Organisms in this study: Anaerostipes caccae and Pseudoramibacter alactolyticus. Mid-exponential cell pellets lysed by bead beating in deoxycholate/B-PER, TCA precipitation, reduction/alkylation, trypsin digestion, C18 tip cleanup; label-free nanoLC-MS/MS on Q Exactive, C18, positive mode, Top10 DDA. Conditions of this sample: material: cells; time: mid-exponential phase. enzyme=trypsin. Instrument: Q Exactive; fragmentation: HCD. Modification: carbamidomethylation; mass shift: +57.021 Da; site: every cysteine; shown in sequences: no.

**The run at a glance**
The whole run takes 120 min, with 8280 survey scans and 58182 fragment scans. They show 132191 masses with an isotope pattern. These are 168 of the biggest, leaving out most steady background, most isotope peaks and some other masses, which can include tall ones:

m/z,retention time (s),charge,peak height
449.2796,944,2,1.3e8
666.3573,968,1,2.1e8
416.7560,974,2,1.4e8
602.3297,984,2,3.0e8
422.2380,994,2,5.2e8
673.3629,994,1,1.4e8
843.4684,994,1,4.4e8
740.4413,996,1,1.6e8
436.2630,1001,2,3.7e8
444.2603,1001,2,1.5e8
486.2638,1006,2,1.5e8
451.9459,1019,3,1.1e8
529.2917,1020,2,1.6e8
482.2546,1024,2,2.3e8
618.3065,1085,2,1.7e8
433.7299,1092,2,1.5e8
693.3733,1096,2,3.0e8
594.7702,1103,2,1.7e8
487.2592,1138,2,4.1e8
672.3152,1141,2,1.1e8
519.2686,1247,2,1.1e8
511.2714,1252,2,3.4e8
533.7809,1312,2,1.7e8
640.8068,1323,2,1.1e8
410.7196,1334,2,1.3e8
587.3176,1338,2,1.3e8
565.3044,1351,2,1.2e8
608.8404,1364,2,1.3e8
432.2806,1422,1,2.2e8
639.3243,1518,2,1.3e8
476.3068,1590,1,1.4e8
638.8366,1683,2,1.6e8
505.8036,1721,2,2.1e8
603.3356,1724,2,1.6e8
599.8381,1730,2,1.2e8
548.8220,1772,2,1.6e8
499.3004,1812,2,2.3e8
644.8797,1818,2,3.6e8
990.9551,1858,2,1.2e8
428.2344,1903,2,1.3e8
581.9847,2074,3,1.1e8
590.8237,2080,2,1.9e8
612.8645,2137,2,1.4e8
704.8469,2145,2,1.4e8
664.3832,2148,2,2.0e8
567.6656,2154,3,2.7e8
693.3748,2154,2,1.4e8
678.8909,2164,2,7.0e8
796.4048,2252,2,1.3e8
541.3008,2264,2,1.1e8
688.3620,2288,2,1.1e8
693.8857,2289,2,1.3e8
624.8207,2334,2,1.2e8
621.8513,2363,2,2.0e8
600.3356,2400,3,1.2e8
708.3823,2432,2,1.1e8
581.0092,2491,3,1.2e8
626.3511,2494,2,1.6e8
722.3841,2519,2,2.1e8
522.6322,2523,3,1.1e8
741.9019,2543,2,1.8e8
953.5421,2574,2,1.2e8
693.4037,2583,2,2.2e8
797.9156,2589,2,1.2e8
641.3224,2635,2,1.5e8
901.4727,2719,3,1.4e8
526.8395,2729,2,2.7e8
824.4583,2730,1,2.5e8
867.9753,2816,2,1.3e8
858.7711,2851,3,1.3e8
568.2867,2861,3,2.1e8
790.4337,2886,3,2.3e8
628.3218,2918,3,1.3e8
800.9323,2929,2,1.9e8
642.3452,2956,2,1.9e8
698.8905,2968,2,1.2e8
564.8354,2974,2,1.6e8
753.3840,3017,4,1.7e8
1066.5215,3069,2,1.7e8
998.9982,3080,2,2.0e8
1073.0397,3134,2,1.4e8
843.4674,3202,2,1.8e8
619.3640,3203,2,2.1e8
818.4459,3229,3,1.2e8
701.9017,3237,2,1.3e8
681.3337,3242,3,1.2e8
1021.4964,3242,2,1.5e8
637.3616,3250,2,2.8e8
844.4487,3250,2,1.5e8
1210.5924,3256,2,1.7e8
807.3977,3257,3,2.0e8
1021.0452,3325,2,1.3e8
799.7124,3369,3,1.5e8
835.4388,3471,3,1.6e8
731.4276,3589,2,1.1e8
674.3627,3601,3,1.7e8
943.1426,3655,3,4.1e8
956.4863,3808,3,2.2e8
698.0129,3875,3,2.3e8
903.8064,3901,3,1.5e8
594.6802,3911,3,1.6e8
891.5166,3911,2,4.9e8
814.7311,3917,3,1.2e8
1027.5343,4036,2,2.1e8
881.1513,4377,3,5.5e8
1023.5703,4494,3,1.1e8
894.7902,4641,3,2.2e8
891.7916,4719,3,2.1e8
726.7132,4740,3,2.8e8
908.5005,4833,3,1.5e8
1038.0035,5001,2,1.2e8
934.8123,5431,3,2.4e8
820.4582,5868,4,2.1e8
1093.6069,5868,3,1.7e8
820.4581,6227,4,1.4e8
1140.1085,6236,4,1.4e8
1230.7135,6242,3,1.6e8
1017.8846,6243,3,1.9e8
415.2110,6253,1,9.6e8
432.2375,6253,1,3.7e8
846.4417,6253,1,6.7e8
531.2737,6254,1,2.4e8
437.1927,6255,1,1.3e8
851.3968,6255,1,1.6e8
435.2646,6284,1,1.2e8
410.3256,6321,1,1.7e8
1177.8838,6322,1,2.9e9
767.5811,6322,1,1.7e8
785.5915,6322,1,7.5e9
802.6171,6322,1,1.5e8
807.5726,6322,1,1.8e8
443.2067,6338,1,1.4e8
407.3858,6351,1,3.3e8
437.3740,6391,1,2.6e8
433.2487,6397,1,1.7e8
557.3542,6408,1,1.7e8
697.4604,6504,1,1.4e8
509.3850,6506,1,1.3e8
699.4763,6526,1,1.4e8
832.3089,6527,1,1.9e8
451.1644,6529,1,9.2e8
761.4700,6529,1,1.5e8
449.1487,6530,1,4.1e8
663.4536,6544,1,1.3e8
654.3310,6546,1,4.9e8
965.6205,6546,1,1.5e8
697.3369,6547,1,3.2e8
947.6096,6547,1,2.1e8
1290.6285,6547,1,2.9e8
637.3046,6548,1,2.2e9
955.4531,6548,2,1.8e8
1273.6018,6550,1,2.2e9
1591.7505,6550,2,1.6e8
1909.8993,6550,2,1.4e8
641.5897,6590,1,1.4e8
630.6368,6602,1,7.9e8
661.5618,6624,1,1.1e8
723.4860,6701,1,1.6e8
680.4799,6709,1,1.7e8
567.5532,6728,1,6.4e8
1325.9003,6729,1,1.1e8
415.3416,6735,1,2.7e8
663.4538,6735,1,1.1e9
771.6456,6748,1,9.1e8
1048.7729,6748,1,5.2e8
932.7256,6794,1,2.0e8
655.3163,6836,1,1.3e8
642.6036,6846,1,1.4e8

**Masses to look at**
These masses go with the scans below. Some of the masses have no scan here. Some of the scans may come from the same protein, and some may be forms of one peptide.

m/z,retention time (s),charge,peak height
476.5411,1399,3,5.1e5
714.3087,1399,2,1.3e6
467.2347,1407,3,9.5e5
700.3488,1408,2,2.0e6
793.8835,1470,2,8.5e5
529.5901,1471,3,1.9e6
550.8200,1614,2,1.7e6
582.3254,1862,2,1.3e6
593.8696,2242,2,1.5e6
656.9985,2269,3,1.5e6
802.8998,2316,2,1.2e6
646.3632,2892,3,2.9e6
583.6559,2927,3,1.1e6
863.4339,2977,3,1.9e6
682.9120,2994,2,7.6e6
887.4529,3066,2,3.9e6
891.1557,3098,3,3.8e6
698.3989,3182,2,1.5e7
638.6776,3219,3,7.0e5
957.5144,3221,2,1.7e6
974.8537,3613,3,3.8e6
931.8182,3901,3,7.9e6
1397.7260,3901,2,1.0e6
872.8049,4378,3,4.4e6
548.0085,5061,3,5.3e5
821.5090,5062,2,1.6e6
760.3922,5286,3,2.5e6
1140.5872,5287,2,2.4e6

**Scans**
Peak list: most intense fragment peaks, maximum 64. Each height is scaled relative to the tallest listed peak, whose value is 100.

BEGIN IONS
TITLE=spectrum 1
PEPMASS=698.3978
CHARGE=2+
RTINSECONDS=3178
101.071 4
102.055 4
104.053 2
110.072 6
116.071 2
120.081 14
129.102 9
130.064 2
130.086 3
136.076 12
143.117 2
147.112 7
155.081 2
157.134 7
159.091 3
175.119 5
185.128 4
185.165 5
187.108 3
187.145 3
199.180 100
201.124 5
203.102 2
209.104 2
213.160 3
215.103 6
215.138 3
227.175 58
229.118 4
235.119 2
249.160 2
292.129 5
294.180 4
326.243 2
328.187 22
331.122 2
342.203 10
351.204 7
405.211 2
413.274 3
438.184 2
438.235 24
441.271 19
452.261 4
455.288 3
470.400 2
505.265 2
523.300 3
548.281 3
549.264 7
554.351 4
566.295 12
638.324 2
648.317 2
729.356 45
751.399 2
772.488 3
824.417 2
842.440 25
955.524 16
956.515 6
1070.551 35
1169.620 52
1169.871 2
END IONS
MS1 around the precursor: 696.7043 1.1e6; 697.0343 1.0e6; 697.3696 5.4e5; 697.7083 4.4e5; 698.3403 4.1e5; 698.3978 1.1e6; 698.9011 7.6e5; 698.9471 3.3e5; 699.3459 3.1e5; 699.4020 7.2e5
Rank 1: LIVDLIYQSGFK
Reliability: 99%
Fragment ions: {"101.07": "imm(Q)", "120.08": "imm(F)", "129.10": "y1-H2O", "130.09": "y1-NH3", "136.08": "imm(Y)", "147.11": "y1", "185.17": "int IV-CO", "187.11": "int VD-CO", "199.18": "a2", "201.12": "int DL-CO", "213.16": "int IV", "215.10": "int VD", "227.18": "b2", "229.12": "int DL", "292.13": "int YQ", "294.18": "y2", "326.24": "b3", "328.19": "int IVD", "342.20": "int DLI", "351.20": "y3", "405.21": "int IYQ", "413.27": "a4", "438.24": "y4", "441.27": "b4", "505.27": "int DLIY", "548.28": "y5-H2O", "549.26": "y5-NH3", "554.35": "b5", "566.30": "y5", "729.36": "y6", "842.44": "y7", "955.52": "y8", "1070.55": "y9", "1169.62": "y10"}

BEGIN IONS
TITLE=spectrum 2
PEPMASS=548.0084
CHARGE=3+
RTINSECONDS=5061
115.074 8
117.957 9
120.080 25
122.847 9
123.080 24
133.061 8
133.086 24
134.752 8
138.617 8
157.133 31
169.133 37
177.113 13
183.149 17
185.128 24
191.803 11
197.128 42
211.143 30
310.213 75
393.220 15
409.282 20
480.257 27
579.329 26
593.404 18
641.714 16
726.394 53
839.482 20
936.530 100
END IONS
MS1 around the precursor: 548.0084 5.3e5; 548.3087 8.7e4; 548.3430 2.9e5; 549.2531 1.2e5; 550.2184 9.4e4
Rank 1: ALIPVLVPLFVSAFR
Reliability: 98%
Fragment ions: {"120.08": "imm(F)", "157.13": "a2", "169.13": "int PV-CO", "183.15": "int IP-CO", "185.13": "b2", "197.13": "int PV", "211.14": "int IP", "310.21": "int IPV", "393.22": "y3", "409.28": "int PVLV", "480.26": "y4", "579.33": "y5", "726.39": "y6", "839.48": "y7", "936.53": "y8"}

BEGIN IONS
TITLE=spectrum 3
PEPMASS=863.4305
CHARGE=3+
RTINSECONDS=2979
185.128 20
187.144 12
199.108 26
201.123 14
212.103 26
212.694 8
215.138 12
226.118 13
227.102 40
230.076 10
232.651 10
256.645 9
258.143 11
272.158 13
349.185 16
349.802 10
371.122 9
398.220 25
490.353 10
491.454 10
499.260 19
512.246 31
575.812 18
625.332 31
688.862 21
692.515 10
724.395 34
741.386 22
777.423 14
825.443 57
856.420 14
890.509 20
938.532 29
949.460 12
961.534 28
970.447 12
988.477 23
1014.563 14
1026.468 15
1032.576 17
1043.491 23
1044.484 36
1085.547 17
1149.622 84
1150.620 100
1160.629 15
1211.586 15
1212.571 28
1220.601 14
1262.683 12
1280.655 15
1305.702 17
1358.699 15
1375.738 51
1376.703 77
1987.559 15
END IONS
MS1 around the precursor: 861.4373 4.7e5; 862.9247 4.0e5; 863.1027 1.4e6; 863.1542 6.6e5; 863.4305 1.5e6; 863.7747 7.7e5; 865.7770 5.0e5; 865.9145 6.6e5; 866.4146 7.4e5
Rank 1: none found

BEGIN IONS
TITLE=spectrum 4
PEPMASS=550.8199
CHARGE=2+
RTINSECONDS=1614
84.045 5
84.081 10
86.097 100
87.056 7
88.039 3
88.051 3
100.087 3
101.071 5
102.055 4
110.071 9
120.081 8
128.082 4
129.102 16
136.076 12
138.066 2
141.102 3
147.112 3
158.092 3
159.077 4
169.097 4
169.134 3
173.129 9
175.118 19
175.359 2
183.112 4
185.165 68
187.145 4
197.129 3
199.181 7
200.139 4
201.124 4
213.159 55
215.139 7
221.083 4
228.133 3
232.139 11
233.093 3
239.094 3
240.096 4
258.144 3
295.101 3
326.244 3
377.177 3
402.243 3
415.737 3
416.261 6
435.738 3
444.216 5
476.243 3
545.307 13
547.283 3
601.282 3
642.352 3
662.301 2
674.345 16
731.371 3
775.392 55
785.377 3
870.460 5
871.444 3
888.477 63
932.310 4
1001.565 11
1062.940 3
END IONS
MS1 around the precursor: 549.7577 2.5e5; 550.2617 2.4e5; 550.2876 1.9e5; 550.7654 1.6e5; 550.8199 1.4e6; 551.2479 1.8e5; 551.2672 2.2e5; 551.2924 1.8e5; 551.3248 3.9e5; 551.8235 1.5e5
Rank 1: VLLTEEQLR
Reliability: 99%
Fragment ions: {"84.05": "imm(E-H2O)", "86.10": "imm(L/I)", "101.07": "imm(Q)", "102.06": "imm(E)", "158.09": "y1-NH3", "175.12": "y1", "185.17": "a2", "187.15": "int LT-CO", "197.13": "int LT-H2O", "213.16": "b2", "215.14": "int LT", "326.24": "b3", "416.26": "y3", "435.74": "y7-H2O(2+)", "545.31": "y4", "674.35": "y5", "775.39": "y6", "870.46": "y7-H2O", "871.44": "y7-NH3", "888.48": "y7", "1001.57": "y8"}

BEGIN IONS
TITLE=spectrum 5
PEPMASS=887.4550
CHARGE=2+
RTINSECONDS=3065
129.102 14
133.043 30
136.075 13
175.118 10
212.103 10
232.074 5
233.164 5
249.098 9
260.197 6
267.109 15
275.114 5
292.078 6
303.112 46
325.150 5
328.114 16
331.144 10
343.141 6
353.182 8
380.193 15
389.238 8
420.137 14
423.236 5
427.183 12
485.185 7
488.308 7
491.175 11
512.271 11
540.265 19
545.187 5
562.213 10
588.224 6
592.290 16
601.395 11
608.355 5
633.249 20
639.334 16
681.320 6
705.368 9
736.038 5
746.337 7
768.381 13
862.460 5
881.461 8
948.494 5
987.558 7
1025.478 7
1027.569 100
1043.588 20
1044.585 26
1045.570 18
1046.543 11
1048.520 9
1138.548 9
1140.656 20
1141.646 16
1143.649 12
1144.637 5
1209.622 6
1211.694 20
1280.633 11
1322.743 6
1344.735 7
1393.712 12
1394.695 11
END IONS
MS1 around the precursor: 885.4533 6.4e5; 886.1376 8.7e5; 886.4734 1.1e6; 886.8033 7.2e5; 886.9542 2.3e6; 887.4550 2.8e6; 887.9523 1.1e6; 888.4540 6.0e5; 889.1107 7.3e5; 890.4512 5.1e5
Rank 1: AACMQAIPDDVLVELK selected as M+1
Reliability: 99%
Fragment ions: {"129.10": "y1-H2O", "133.04": "imm(C(cam))", "260.20": "y2", "275.11": "a3", "303.11": "b3", "328.11": "int PDD", "331.14": "int MQA", "389.24": "y3", "420.14": "int CMQ", "427.18": "int PDDV", "488.31": "y4", "491.18": "int ACMQ", "540.27": "int PDDVL", "545.19": "b5-NH3", "562.21": "b5", "601.40": "y5", "633.25": "b6", "639.33": "int PDDVLV", "746.34": "b7", "1027.57": "y9", "1140.66": "y10", "1211.69": "y11"}

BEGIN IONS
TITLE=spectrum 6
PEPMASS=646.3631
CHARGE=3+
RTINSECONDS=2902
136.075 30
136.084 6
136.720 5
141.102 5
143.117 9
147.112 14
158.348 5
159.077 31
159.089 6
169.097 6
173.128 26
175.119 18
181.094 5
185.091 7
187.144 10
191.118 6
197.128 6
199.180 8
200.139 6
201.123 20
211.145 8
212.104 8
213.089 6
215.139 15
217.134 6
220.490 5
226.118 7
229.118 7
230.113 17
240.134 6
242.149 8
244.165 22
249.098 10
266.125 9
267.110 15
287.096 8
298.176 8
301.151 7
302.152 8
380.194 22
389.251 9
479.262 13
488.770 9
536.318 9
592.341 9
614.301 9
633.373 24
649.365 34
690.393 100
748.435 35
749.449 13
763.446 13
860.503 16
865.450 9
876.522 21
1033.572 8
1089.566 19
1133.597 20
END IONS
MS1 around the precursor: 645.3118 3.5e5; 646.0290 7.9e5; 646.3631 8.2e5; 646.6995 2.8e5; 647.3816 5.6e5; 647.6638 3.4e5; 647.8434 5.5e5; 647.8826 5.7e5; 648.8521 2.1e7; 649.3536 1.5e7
Rank 1: EHIVIGVVGGDGIGPFITR selected as M+1
Reliability: 99%
Fragment ions: {"175.12": "y1", "187.14": "int IT-CO", "197.13": "int IT-H2O", "215.14": "int IT", "240.13": "b4(2+)", "249.10": "b2-H2O", "267.11": "b2", "287.10": "int GGDG", "302.15": "int GPF", "380.19": "b3", "389.25": "y3", "479.26": "b4", "536.32": "y4", "592.34": "b5", "633.37": "y5", "649.37": "b6", "690.39": "y6", "748.44": "b7", "860.50": "y8", "1089.57": "y11", "1133.60": "b12"}

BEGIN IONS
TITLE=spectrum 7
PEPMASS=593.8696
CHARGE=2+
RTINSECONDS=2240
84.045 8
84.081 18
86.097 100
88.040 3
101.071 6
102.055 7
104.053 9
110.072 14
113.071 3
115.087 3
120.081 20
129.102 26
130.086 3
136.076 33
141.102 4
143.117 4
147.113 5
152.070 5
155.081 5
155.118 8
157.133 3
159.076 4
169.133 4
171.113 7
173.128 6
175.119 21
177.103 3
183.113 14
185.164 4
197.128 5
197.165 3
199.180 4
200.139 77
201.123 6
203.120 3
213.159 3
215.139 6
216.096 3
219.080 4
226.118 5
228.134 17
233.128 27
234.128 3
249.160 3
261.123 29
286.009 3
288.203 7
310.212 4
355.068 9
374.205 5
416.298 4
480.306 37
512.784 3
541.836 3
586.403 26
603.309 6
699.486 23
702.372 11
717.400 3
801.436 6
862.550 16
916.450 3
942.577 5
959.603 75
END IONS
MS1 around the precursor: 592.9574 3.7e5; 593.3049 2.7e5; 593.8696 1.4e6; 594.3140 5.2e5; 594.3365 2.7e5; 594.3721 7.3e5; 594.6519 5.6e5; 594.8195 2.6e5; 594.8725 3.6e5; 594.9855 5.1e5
Rank 1: NLPYIGILKR
Reliability: 90%
Fragment ions: {"84.08": "imm(K-NH3)", "86.10": "imm(L/I)", "136.08": "imm(Y)", "143.12": "int IG-CO", "171.11": "int IG", "175.12": "y1", "200.14": "a2", "228.13": "b2", "233.13": "int PY-CO", "261.12": "int PY", "374.21": "int LPY", "416.30": "y3", "480.31": "y8(2+)", "586.40": "y5", "699.49": "y6", "862.55": "y7", "942.58": "y8-NH3", "959.60": "y8"}

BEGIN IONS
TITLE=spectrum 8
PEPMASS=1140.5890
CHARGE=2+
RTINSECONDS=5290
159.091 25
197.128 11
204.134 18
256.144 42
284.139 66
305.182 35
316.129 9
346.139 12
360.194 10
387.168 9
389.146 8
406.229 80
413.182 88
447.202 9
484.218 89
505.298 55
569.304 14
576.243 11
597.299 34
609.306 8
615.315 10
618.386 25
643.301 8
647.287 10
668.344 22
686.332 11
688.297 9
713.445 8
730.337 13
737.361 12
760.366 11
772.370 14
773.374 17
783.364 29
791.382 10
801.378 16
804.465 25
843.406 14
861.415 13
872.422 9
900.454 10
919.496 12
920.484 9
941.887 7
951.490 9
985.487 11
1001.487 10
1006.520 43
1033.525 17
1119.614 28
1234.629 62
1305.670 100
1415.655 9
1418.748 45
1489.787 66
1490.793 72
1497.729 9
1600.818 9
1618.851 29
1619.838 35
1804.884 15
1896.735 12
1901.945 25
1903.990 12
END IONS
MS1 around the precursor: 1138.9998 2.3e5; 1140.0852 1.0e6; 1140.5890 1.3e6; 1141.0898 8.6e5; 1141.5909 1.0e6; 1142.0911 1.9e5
Rank 1: LTYPWEALADLSDWIVTTGK selected as M+1
Reliability: 99%
Fragment ions: {"159.09": "imm(W)", "197.13": "b2-H2O", "204.13": "y2", "256.14": "int PW-CO", "284.14": "int PW", "305.18": "y3", "316.13": "int WE", "360.19": "b3-H2O", "387.17": "int WEA", "389.15": "int SDW", "406.23": "y4", "413.18": "int PWE", "447.20": "int YPW", "484.22": "int PWEA", "505.30": "y5", "576.24": "int YPWE", "597.30": "int PWEAL", "609.31": "y11-NH3(2+)", "618.39": "y6", "668.34": "int PWEALA", "772.37": "b6-H2O", "773.37": "b6-H2O isotope", "804.47": "y7", "843.41": "b7-H2O", "861.42": "b7", "919.50": "y8", "951.49": "y17(2+)", "1006.52": "y9", "1119.61": "y10", "1234.63": "y11", "1305.67": "y12", "1418.75": "y13", "1489.79": "y14", "1490.79": "y14 isotope", "1600.82": "y15-H2O", "1618.85": "y15", "1901.95": "y17"}

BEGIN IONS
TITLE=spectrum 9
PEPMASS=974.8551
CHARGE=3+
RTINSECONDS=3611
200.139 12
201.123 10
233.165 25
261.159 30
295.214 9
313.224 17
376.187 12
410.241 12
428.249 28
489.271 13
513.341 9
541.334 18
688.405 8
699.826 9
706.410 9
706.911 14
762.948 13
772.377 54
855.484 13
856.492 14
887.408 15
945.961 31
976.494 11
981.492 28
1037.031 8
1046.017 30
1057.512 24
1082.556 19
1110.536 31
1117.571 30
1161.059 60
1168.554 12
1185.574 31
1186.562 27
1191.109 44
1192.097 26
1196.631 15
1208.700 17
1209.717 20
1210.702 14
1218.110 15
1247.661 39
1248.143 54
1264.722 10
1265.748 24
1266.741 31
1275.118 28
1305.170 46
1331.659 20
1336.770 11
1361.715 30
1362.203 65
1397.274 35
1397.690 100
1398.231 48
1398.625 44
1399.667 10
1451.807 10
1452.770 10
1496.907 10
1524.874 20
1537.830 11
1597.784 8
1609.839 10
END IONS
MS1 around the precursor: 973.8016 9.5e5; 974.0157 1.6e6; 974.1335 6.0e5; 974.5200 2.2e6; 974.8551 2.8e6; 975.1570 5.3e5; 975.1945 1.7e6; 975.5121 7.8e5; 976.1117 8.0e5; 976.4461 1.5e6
Rank 1: KALDLFANVRPVSIPDQGIDWTFYR selected as M+1
Reliability: 95%
Fragment ions: {"200.14": "b2", "295.21": "b3-H2O", "313.22": "b3", "376.19": "int DLF", "410.24": "b4-H2O", "428.25": "b4", "489.27": "int LDLF", "513.34": "a5", "541.33": "b5", "688.41": "b6", "706.41": "b13(2+)", "706.91": "b13(2+) isotope", "762.95": "b14(2+)", "772.38": "y5", "855.48": "b8-H2O", "856.49": "b8-H2O isotope", "887.41": "y6", "1057.51": "y8", "1117.57": "y19(2+)", "1168.55": "y9-NH3", "1185.57": "y9", "1191.11": "y20(2+)", "1208.70": "b11-NH3", "1247.66": "y21(2+)", "1305.17": "y22(2+)", "1361.72": "y23(2+)", "1496.91": "a14", "1524.87": "b14", "1597.78": "y13"}

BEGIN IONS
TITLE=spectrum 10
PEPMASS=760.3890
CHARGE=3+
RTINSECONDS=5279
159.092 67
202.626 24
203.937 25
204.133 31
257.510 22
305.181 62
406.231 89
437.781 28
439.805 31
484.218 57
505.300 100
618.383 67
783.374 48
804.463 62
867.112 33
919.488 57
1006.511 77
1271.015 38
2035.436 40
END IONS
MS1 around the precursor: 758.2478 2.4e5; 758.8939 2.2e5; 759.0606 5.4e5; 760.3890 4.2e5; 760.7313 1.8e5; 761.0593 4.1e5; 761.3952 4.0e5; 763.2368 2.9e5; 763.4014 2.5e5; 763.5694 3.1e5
Rank 1: LTYPWEALADLSDWIVTTGK
Reliability: 90%
Fragment ions: {"159.09": "imm(W)", "204.13": "y2", "305.18": "y3", "406.23": "y4", "484.22": "int PWEA", "505.30": "y5", "618.38": "y6", "804.46": "y7", "919.49": "y8", "1006.51": "y9"}

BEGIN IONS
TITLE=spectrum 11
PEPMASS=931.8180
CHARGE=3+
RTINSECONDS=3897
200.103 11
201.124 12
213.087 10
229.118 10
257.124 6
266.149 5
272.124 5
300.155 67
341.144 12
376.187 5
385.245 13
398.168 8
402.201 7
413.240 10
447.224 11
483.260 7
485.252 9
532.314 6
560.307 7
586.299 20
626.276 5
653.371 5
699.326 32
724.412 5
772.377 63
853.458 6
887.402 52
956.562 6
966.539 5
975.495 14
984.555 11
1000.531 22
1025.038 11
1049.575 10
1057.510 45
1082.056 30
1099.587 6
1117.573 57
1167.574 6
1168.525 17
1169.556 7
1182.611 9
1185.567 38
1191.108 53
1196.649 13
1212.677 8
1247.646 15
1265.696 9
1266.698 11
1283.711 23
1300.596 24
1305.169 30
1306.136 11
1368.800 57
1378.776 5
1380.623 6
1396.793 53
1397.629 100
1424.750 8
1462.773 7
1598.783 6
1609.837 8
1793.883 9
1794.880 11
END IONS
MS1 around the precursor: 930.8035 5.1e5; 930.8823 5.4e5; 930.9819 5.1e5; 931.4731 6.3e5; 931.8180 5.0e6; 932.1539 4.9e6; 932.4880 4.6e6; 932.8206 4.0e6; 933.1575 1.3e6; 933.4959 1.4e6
Rank 1: ALDLFANVRPVSIPDQGIDWTFYR
Reliability: 99%
Fragment ions: {"201.12": "int SI", "213.09": "int PD", "229.12": "int LD", "300.16": "b3", "341.14": "int PDQ", "376.19": "int DLF", "385.25": "a4", "398.17": "int PDQG", "413.24": "b4", "447.22": "int DLFA", "485.25": "y3", "532.31": "a5", "560.31": "b5", "586.30": "y4", "626.28": "int PDQGID", "699.33": "y11(2+)", "772.38": "y5", "887.40": "y6", "975.50": "y16(2+)", "1025.04": "y17(2+)", "1057.51": "y8", "1082.06": "y18(2+)", "1117.57": "y19(2+)", "1185.57": "y9", "1191.11": "y20(2+)", "1247.65": "y21(2+)", "1265.70": "b12-H2O", "1266.70": "b12-H2O isotope", "1283.71": "b12", "1300.60": "y10", "1305.17": "y22(2+)", "1368.80": "a13", "1378.78": "b13-H2O", "1380.62": "y11-NH3", "1396.79": "b13", "1793.88": "y15", "1794.88": "y15 isotope"}

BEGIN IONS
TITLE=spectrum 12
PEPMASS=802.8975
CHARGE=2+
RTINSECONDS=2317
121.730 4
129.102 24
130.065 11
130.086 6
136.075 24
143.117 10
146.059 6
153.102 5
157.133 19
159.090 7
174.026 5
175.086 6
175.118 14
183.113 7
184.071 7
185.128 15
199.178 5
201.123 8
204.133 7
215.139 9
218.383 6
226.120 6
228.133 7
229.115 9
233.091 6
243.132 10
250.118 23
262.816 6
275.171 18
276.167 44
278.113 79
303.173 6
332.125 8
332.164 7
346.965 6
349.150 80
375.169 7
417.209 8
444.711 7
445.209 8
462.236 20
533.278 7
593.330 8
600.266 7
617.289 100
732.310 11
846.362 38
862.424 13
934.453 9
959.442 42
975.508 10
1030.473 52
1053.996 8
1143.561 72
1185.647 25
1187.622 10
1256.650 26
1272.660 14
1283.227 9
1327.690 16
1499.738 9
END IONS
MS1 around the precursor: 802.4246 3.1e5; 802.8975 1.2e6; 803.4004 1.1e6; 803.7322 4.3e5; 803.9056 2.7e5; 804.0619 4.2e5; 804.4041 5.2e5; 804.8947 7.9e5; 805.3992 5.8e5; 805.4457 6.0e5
Rank 1: NYAILALNDPEDTR
Reliability: 99%
Fragment ions: {"136.08": "imm(Y)", "157.13": "int AI-CO", "175.12": "y1", "185.13": "int AI", "228.13": "int LN", "250.12": "a2", "276.17": "y2", "278.11": "b2", "332.13": "b3-NH3", "349.15": "b3", "445.21": "b4-NH3", "462.24": "b4", "600.27": "y5-NH3", "617.29": "y5", "732.31": "y6", "846.36": "y7", "959.44": "y8", "1030.47": "y9", "1143.56": "y10", "1256.65": "y11", "1327.69": "y12"}

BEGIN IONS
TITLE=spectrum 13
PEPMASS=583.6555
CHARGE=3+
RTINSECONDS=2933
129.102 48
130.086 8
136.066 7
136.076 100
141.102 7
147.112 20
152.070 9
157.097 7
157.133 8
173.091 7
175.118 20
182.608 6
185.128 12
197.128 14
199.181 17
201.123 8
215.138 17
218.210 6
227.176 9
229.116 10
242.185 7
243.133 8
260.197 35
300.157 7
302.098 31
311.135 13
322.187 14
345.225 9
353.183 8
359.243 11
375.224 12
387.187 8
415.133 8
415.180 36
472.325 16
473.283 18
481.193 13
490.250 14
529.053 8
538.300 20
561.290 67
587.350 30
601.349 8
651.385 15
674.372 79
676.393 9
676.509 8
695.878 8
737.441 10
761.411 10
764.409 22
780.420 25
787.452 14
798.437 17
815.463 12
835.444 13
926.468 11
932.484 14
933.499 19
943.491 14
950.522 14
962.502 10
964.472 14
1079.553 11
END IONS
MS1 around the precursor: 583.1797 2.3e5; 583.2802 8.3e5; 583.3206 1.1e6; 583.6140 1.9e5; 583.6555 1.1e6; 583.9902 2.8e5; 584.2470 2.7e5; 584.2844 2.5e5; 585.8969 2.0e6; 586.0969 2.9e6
Rank 1: EAQKVLEYLLADDIK selected as M+1
Reliability: 99%
Fragment ions: {"129.10": "y1-H2O", "130.09": "y1-NH3", "136.08": "imm(Y)", "147.11": "y1", "157.13": "int LA-CO", "173.09": "a2", "185.13": "int LA", "199.18": "int LL-CO", "201.12": "int DI-CO", "215.14": "int LE-CO", "227.18": "int LL", "229.12": "int DI", "242.19": "y2-H2O", "243.13": "int LE", "260.20": "y2", "300.16": "int LAD", "302.10": "int ADD", "311.14": "b3-H2O", "375.22": "y3", "415.18": "int LADD", "490.25": "y4", "538.30": "b5-H2O", "561.29": "y5", "651.39": "b6-H2O", "674.37": "y6", "780.42": "b7-H2O", "787.45": "y7", "798.44": "b7", "933.50": "y8-NH3", "943.49": "b8-H2O", "950.52": "y8", "1079.55": "y9"}

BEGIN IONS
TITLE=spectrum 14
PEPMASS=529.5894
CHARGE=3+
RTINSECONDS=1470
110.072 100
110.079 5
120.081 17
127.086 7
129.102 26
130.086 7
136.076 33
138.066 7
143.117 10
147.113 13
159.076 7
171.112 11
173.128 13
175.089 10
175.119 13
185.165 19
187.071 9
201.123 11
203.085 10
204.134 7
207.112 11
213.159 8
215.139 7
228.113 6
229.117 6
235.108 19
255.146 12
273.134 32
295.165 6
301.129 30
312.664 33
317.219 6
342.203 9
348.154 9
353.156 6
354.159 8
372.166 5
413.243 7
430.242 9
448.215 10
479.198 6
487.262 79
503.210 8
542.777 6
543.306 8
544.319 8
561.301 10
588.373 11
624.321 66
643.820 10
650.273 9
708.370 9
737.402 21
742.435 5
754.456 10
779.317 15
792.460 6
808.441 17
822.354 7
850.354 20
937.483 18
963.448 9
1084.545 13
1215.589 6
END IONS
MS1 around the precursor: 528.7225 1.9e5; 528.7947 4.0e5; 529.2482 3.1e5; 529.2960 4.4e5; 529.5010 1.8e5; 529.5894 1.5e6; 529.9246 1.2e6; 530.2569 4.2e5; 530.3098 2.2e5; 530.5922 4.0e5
Rank 1: HYAMFEAIHGSAPR
Reliability: 99%
Fragment ions: {"110.07": "imm(H)", "120.08": "imm(F)", "136.08": "imm(Y)", "159.08": "int SA", "175.09": "int AM-CO", "175.12": "y1", "203.09": "int AM", "207.11": "y4-NH3(2+)", "235.11": "int YA", "255.15": "y2-NH3", "273.13": "a2", "301.13": "b2", "312.66": "y6(2+)", "348.15": "int FEA", "353.16": "int HGSA", "354.16": "b3-H2O", "372.17": "b3", "430.24": "y4", "479.20": "int AMFE", "487.26": "y5", "503.21": "b4", "542.78": "y10(2+)", "624.32": "y6", "643.82": "y12(2+)", "650.27": "b5", "737.40": "y7", "779.32": "b6", "808.44": "y8", "822.35": "a7", "850.35": "b7", "937.48": "y9", "963.45": "b8", "1084.55": "y10", "1215.59": "y11"}

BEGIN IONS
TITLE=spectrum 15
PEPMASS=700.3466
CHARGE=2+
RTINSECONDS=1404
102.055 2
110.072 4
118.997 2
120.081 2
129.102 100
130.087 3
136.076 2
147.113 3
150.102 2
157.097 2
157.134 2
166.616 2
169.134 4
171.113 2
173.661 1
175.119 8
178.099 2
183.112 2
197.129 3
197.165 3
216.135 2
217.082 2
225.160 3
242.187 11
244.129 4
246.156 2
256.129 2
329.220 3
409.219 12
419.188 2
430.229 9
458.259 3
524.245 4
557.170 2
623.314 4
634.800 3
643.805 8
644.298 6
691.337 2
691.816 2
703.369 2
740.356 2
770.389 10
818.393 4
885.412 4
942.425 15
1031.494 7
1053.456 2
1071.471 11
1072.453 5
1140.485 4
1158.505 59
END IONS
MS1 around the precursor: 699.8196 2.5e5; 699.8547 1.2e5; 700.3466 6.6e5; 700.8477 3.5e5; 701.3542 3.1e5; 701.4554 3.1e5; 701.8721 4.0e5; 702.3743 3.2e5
Rank 1: LKSEGDFVDYAR
Reliability: 99%
Fragment ions: {"102.06": "imm(E)", "120.08": "imm(F)", "136.08": "imm(Y)", "175.12": "y1", "216.14": "int KS", "217.08": "int SE", "225.16": "b2-NH3", "242.19": "b2", "246.16": "y2", "329.22": "b3", "409.22": "y3", "458.26": "b4", "524.25": "y4", "623.31": "y5", "634.80": "y11-H2O(2+)", "643.81": "y11(2+)", "691.34": "prec-H2O(2+)", "770.39": "y6", "885.41": "y7", "942.43": "y8", "1053.46": "y9-H2O", "1071.47": "y9", "1140.49": "y10-H2O", "1158.51": "y10"}

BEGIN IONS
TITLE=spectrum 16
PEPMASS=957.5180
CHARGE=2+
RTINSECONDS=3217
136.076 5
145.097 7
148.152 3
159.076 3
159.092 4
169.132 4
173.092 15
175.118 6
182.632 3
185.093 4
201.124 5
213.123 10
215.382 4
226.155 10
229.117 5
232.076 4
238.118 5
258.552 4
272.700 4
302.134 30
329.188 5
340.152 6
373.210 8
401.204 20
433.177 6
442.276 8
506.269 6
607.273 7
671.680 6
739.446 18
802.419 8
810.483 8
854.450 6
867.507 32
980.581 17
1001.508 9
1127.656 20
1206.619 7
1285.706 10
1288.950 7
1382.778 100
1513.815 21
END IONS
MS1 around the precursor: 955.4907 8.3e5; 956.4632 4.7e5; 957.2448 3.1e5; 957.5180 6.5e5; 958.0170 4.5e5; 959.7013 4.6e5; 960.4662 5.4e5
Rank 1: TAEVMPSAFLGAPSIIGPR
Reliability: 90%
Fragment ions: {"145.10": "a2", "159.08": "int SA", "173.09": "b2", "175.12": "y1", "185.09": "int PS", "201.12": "int SI", "229.12": "int EV", "302.13": "b3", "329.19": "y3", "373.21": "a4", "401.20": "b4", "442.28": "y4", "739.45": "y7", "810.48": "y8", "867.51": "y9", "980.58": "y10", "1127.66": "y11", "1382.78": "y14", "1513.82": "y15"}

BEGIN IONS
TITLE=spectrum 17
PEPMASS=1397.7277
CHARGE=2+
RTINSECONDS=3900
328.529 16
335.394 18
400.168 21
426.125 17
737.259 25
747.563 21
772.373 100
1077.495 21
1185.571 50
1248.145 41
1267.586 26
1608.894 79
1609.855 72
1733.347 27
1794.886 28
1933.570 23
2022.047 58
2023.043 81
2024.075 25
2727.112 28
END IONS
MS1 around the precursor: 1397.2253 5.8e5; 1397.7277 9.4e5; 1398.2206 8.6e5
Rank 1: ALDLFAN(+0.98)VRPVSIPDQGIDWTFYR
Reliability: 35%
Other contenders: ALDLFANVRPVSIPDQGIDWTFYR selected as M+1 (prob. 25%)
Deamidation and a 13C precursor both add about 1 Da.
Fragment ions under the best match: {"772.37": "y5", "1185.57": "y9", "1248.15": "y21(2+)", "1609.86": "b15", "2023.04": "b19"}

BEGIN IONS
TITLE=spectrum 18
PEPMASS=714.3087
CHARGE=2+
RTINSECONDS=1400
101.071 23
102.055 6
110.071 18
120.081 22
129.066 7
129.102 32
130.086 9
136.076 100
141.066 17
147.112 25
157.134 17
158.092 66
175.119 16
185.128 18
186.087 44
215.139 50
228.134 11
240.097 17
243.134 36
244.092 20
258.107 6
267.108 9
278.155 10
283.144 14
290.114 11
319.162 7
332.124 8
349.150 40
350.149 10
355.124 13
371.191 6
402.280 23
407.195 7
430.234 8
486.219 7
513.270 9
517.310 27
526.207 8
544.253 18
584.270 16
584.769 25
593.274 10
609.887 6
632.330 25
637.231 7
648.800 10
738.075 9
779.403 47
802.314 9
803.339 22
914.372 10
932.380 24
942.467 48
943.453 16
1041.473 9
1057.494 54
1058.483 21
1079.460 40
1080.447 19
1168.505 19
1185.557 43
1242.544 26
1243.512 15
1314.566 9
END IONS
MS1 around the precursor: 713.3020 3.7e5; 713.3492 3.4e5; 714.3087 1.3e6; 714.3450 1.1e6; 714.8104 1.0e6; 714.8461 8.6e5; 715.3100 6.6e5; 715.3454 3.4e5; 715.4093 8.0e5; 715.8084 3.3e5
Rank 1: NAYFECVHEMK
Reliability: 99%
Fragment ions: {"102.06": "imm(E)", "110.07": "imm(H)", "120.08": "imm(F)", "129.10": "y1-H2O", "130.09": "y1-NH3", "136.08": "imm(Y)", "147.11": "y1", "158.09": "a2", "186.09": "b2", "278.16": "y2", "332.12": "b3-NH3", "349.15": "b3", "407.20": "y3", "526.21": "int ECVH", "544.25": "y4", "1079.46": "y8"}
Probably mixed in: LEQDYFDDKVR, 2+, precursor 714.34. Ions: y1 175.12, b2 243.13, b3 371.19, y3 402.28, b4 486.22, y4 517.31, y5 632.33, y6 779.40, y7 942.47, y8 1057.49, y9 1185.56

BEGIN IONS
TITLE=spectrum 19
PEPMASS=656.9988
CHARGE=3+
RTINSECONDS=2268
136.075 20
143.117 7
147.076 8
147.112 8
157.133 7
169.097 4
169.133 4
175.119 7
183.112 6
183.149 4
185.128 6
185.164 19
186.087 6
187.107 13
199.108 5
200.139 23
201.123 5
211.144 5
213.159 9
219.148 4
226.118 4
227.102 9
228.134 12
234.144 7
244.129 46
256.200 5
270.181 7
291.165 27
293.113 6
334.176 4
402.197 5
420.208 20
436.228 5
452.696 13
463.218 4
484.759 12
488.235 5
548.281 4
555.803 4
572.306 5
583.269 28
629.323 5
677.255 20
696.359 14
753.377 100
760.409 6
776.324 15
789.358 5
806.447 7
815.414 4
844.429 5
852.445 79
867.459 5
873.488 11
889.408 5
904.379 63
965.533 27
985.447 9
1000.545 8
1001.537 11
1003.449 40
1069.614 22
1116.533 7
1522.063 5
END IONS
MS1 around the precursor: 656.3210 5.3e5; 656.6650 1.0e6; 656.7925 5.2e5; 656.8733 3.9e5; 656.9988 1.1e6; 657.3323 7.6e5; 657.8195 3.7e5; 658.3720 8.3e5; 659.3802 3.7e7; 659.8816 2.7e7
Rank 1: NLKESGCDVIVGLYEGSK selected as M+1
Reliability: 99%
Fragment ions: {"136.08": "imm(Y)", "147.11": "y1", "185.16": "int VI-CO", "200.14": "a2", "213.16": "int VI", "228.13": "b2", "234.14": "y2", "270.18": "int IVG", "291.17": "y3", "293.11": "int YE", "334.18": "int GLY", "402.20": "y4-H2O", "420.21": "y4", "452.70": "b8(2+)", "463.22": "int GLYE", "572.31": "b5", "583.27": "y5", "629.32": "b6", "696.36": "y6", "753.38": "y7", "789.36": "b7", "852.45": "y8", "904.38": "b8", "965.53": "y9", "985.45": "b9-H2O", "1003.45": "b9", "1116.53": "b10"}

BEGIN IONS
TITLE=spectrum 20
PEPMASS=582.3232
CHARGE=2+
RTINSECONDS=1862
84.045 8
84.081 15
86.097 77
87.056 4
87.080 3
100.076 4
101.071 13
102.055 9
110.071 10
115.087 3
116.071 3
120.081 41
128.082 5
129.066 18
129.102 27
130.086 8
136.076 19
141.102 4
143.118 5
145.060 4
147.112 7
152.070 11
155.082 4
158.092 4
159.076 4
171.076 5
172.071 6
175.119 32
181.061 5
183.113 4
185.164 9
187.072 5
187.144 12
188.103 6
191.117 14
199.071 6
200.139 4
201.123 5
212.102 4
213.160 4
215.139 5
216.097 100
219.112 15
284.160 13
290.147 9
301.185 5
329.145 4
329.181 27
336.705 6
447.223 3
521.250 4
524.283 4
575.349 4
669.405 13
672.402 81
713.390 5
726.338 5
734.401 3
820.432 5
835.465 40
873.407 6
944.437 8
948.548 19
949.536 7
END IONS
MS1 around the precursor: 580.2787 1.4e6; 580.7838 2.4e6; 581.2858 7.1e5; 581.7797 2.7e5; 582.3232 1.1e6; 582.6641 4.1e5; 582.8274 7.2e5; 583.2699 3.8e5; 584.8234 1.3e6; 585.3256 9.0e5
Rank 1: TNIYPTVSLR
Reliability: 95%
Fragment ions: {"86.10": "imm(L/I)", "87.06": "imm(N)", "136.08": "imm(Y)", "158.09": "y1-NH3", "175.12": "y1", "183.11": "int TV-H2O", "188.10": "a2", "199.07": "b2-NH3", "201.12": "int TV", "216.10": "b2", "301.19": "a3", "329.18": "b3", "336.71": "y6(2+)", "575.35": "y5", "672.40": "y6", "835.47": "y7", "948.55": "y8"}

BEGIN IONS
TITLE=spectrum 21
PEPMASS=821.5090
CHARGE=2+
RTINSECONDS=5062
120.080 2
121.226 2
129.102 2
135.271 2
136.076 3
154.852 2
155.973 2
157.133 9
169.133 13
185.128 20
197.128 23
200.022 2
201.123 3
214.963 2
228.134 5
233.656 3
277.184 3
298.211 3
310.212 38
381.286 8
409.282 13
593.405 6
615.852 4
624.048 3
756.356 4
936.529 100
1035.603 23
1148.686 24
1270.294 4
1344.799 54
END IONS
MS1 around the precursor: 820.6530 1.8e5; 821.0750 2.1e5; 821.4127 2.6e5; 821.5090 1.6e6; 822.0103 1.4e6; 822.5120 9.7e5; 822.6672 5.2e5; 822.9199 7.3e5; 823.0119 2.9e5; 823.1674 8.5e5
Rank 1: ALIPVLVPLFVSAFR
Reliability: 90%
Fragment ions: {"120.08": "imm(F)", "157.13": "a2", "169.13": "int PV-CO", "185.13": "b2", "197.13": "int PV", "298.21": "b3", "310.21": "int IPV", "409.28": "int PVLV", "936.53": "y8", "1035.60": "y9", "1148.69": "y10", "1344.80": "y12"}

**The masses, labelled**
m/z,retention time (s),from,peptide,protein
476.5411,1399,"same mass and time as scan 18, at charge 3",NAYFECVHEMK,ilvC
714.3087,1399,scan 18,NAYFECVHEMK,ilvC
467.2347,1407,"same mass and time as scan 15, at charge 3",LKSEGDFVDYAR,"Dehydrogenase, isocitrate/isopropylmalate family (E6MFI4)"
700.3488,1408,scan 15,LKSEGDFVDYAR,"Dehydrogenase, isocitrate/isopropylmalate family (E6MFI4)"
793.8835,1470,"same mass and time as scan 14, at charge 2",HYAMFEAIHGSAPR,"Dehydrogenase, isocitrate/isopropylmalate family (E6MFI4)"
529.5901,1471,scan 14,HYAMFEAIHGSAPR,"Dehydrogenase, isocitrate/isopropylmalate family (E6MFI4)"
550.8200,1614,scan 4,VLLTEEQLR,hpt
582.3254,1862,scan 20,TNIYPTVSLR,Bacterial transferase hexapeptide repeat protein (E6MFA4)
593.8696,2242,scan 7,NLPYIGILKR,hpt
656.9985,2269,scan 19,NLKESGCDVIVGLYEGSK selected as M+1,ilvC
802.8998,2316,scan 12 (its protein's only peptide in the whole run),NYAILALNDPEDTR,Uncharacterized protein (E6MJZ5) (rests on one peptide)
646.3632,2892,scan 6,EHIVIGVVGGDGIGPFITR selected as M+1,"Dehydrogenase, isocitrate/isopropylmalate family (E6MFI4)"
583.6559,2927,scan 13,EAQKVLEYLLADDIK selected as M+1,"Dehydrogenase, isocitrate/isopropylmalate family (E6MFI4)"
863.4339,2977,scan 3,unknown,-
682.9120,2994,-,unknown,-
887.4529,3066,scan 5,AACMQAIPDDVLVELK selected as M+1,"Dehydrogenase, isocitrate/isopropylmalate family (E6MFI4)"
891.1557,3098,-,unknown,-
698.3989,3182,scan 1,LIVDLIYQSGFK,ilvC
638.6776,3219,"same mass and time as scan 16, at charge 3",TAEVMPSAFLGAPSIIGPR,Bacterial transferase hexapeptide repeat protein (E6MFA4)
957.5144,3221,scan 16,TAEVMPSAFLGAPSIIGPR,Bacterial transferase hexapeptide repeat protein (E6MFA4)
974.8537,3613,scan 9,KALDLFANVRPVSIPDQGIDWTFYR selected as M+1,"Dehydrogenase, isocitrate/isopropylmalate family (E6MFI4)"
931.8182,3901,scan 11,ALDLFANVRPVSIPDQGIDWTFYR,"Dehydrogenase, isocitrate/isopropylmalate family (E6MFI4)"
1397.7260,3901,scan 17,ALDLFAN(+0.98)VRPVSIPDQGIDWTFYR (only a guess),"Dehydrogenase, isocitrate/isopropylmalate family (E6MFI4), if the peptide is right"
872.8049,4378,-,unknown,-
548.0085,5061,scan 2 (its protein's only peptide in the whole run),ALIPVLVPLFVSAFR,Cobalt transport protein (E6MHJ3) (rests on one peptide)
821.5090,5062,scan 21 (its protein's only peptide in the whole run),ALIPVLVPLFVSAFR,Cobalt transport protein (E6MHJ3) (rests on one peptide)
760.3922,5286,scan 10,LTYPWEALADLSDWIVTTGK,Bacterial transferase hexapeptide repeat protein (E6MFA4)
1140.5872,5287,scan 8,LTYPWEALADLSDWIVTTGK selected as M+1,Bacterial transferase hexapeptide repeat protein (E6MFA4)

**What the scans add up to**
- Scans 1, 18 and 19: 3 peptides of Ketol-acid reductoisomerase (NADP(+)) (ilvC, E6MDN0). These scans cover residues 39-56 and 227-249 of its 341 residues.
- Scans 4 and 7: 2 peptides of Hypoxanthine phosphoribosyltransferase (hpt, E6MGL7). These scans cover residues 8-16 and 165-174 of its 178 residues.
- Scans 5, 6, 9, 11, 13, 14 and 15: 7 peptides of Dehydrogenase, isocitrate/isopropylmalate family (HMP0721_0767, E6MFI4). These scans cover residues 36-47, 49-82, 100-115, 146-170 and 309-322 of its 407 residues. Scan 17 may belong here too.
- Scans 8, 10, 16 and 20: 3 peptides of Bacterial transferase hexapeptide repeat protein (HMP0721_0687, E6MFA4). These scans cover residues 22-41, 60-78 and 191-200 of its 219 residues.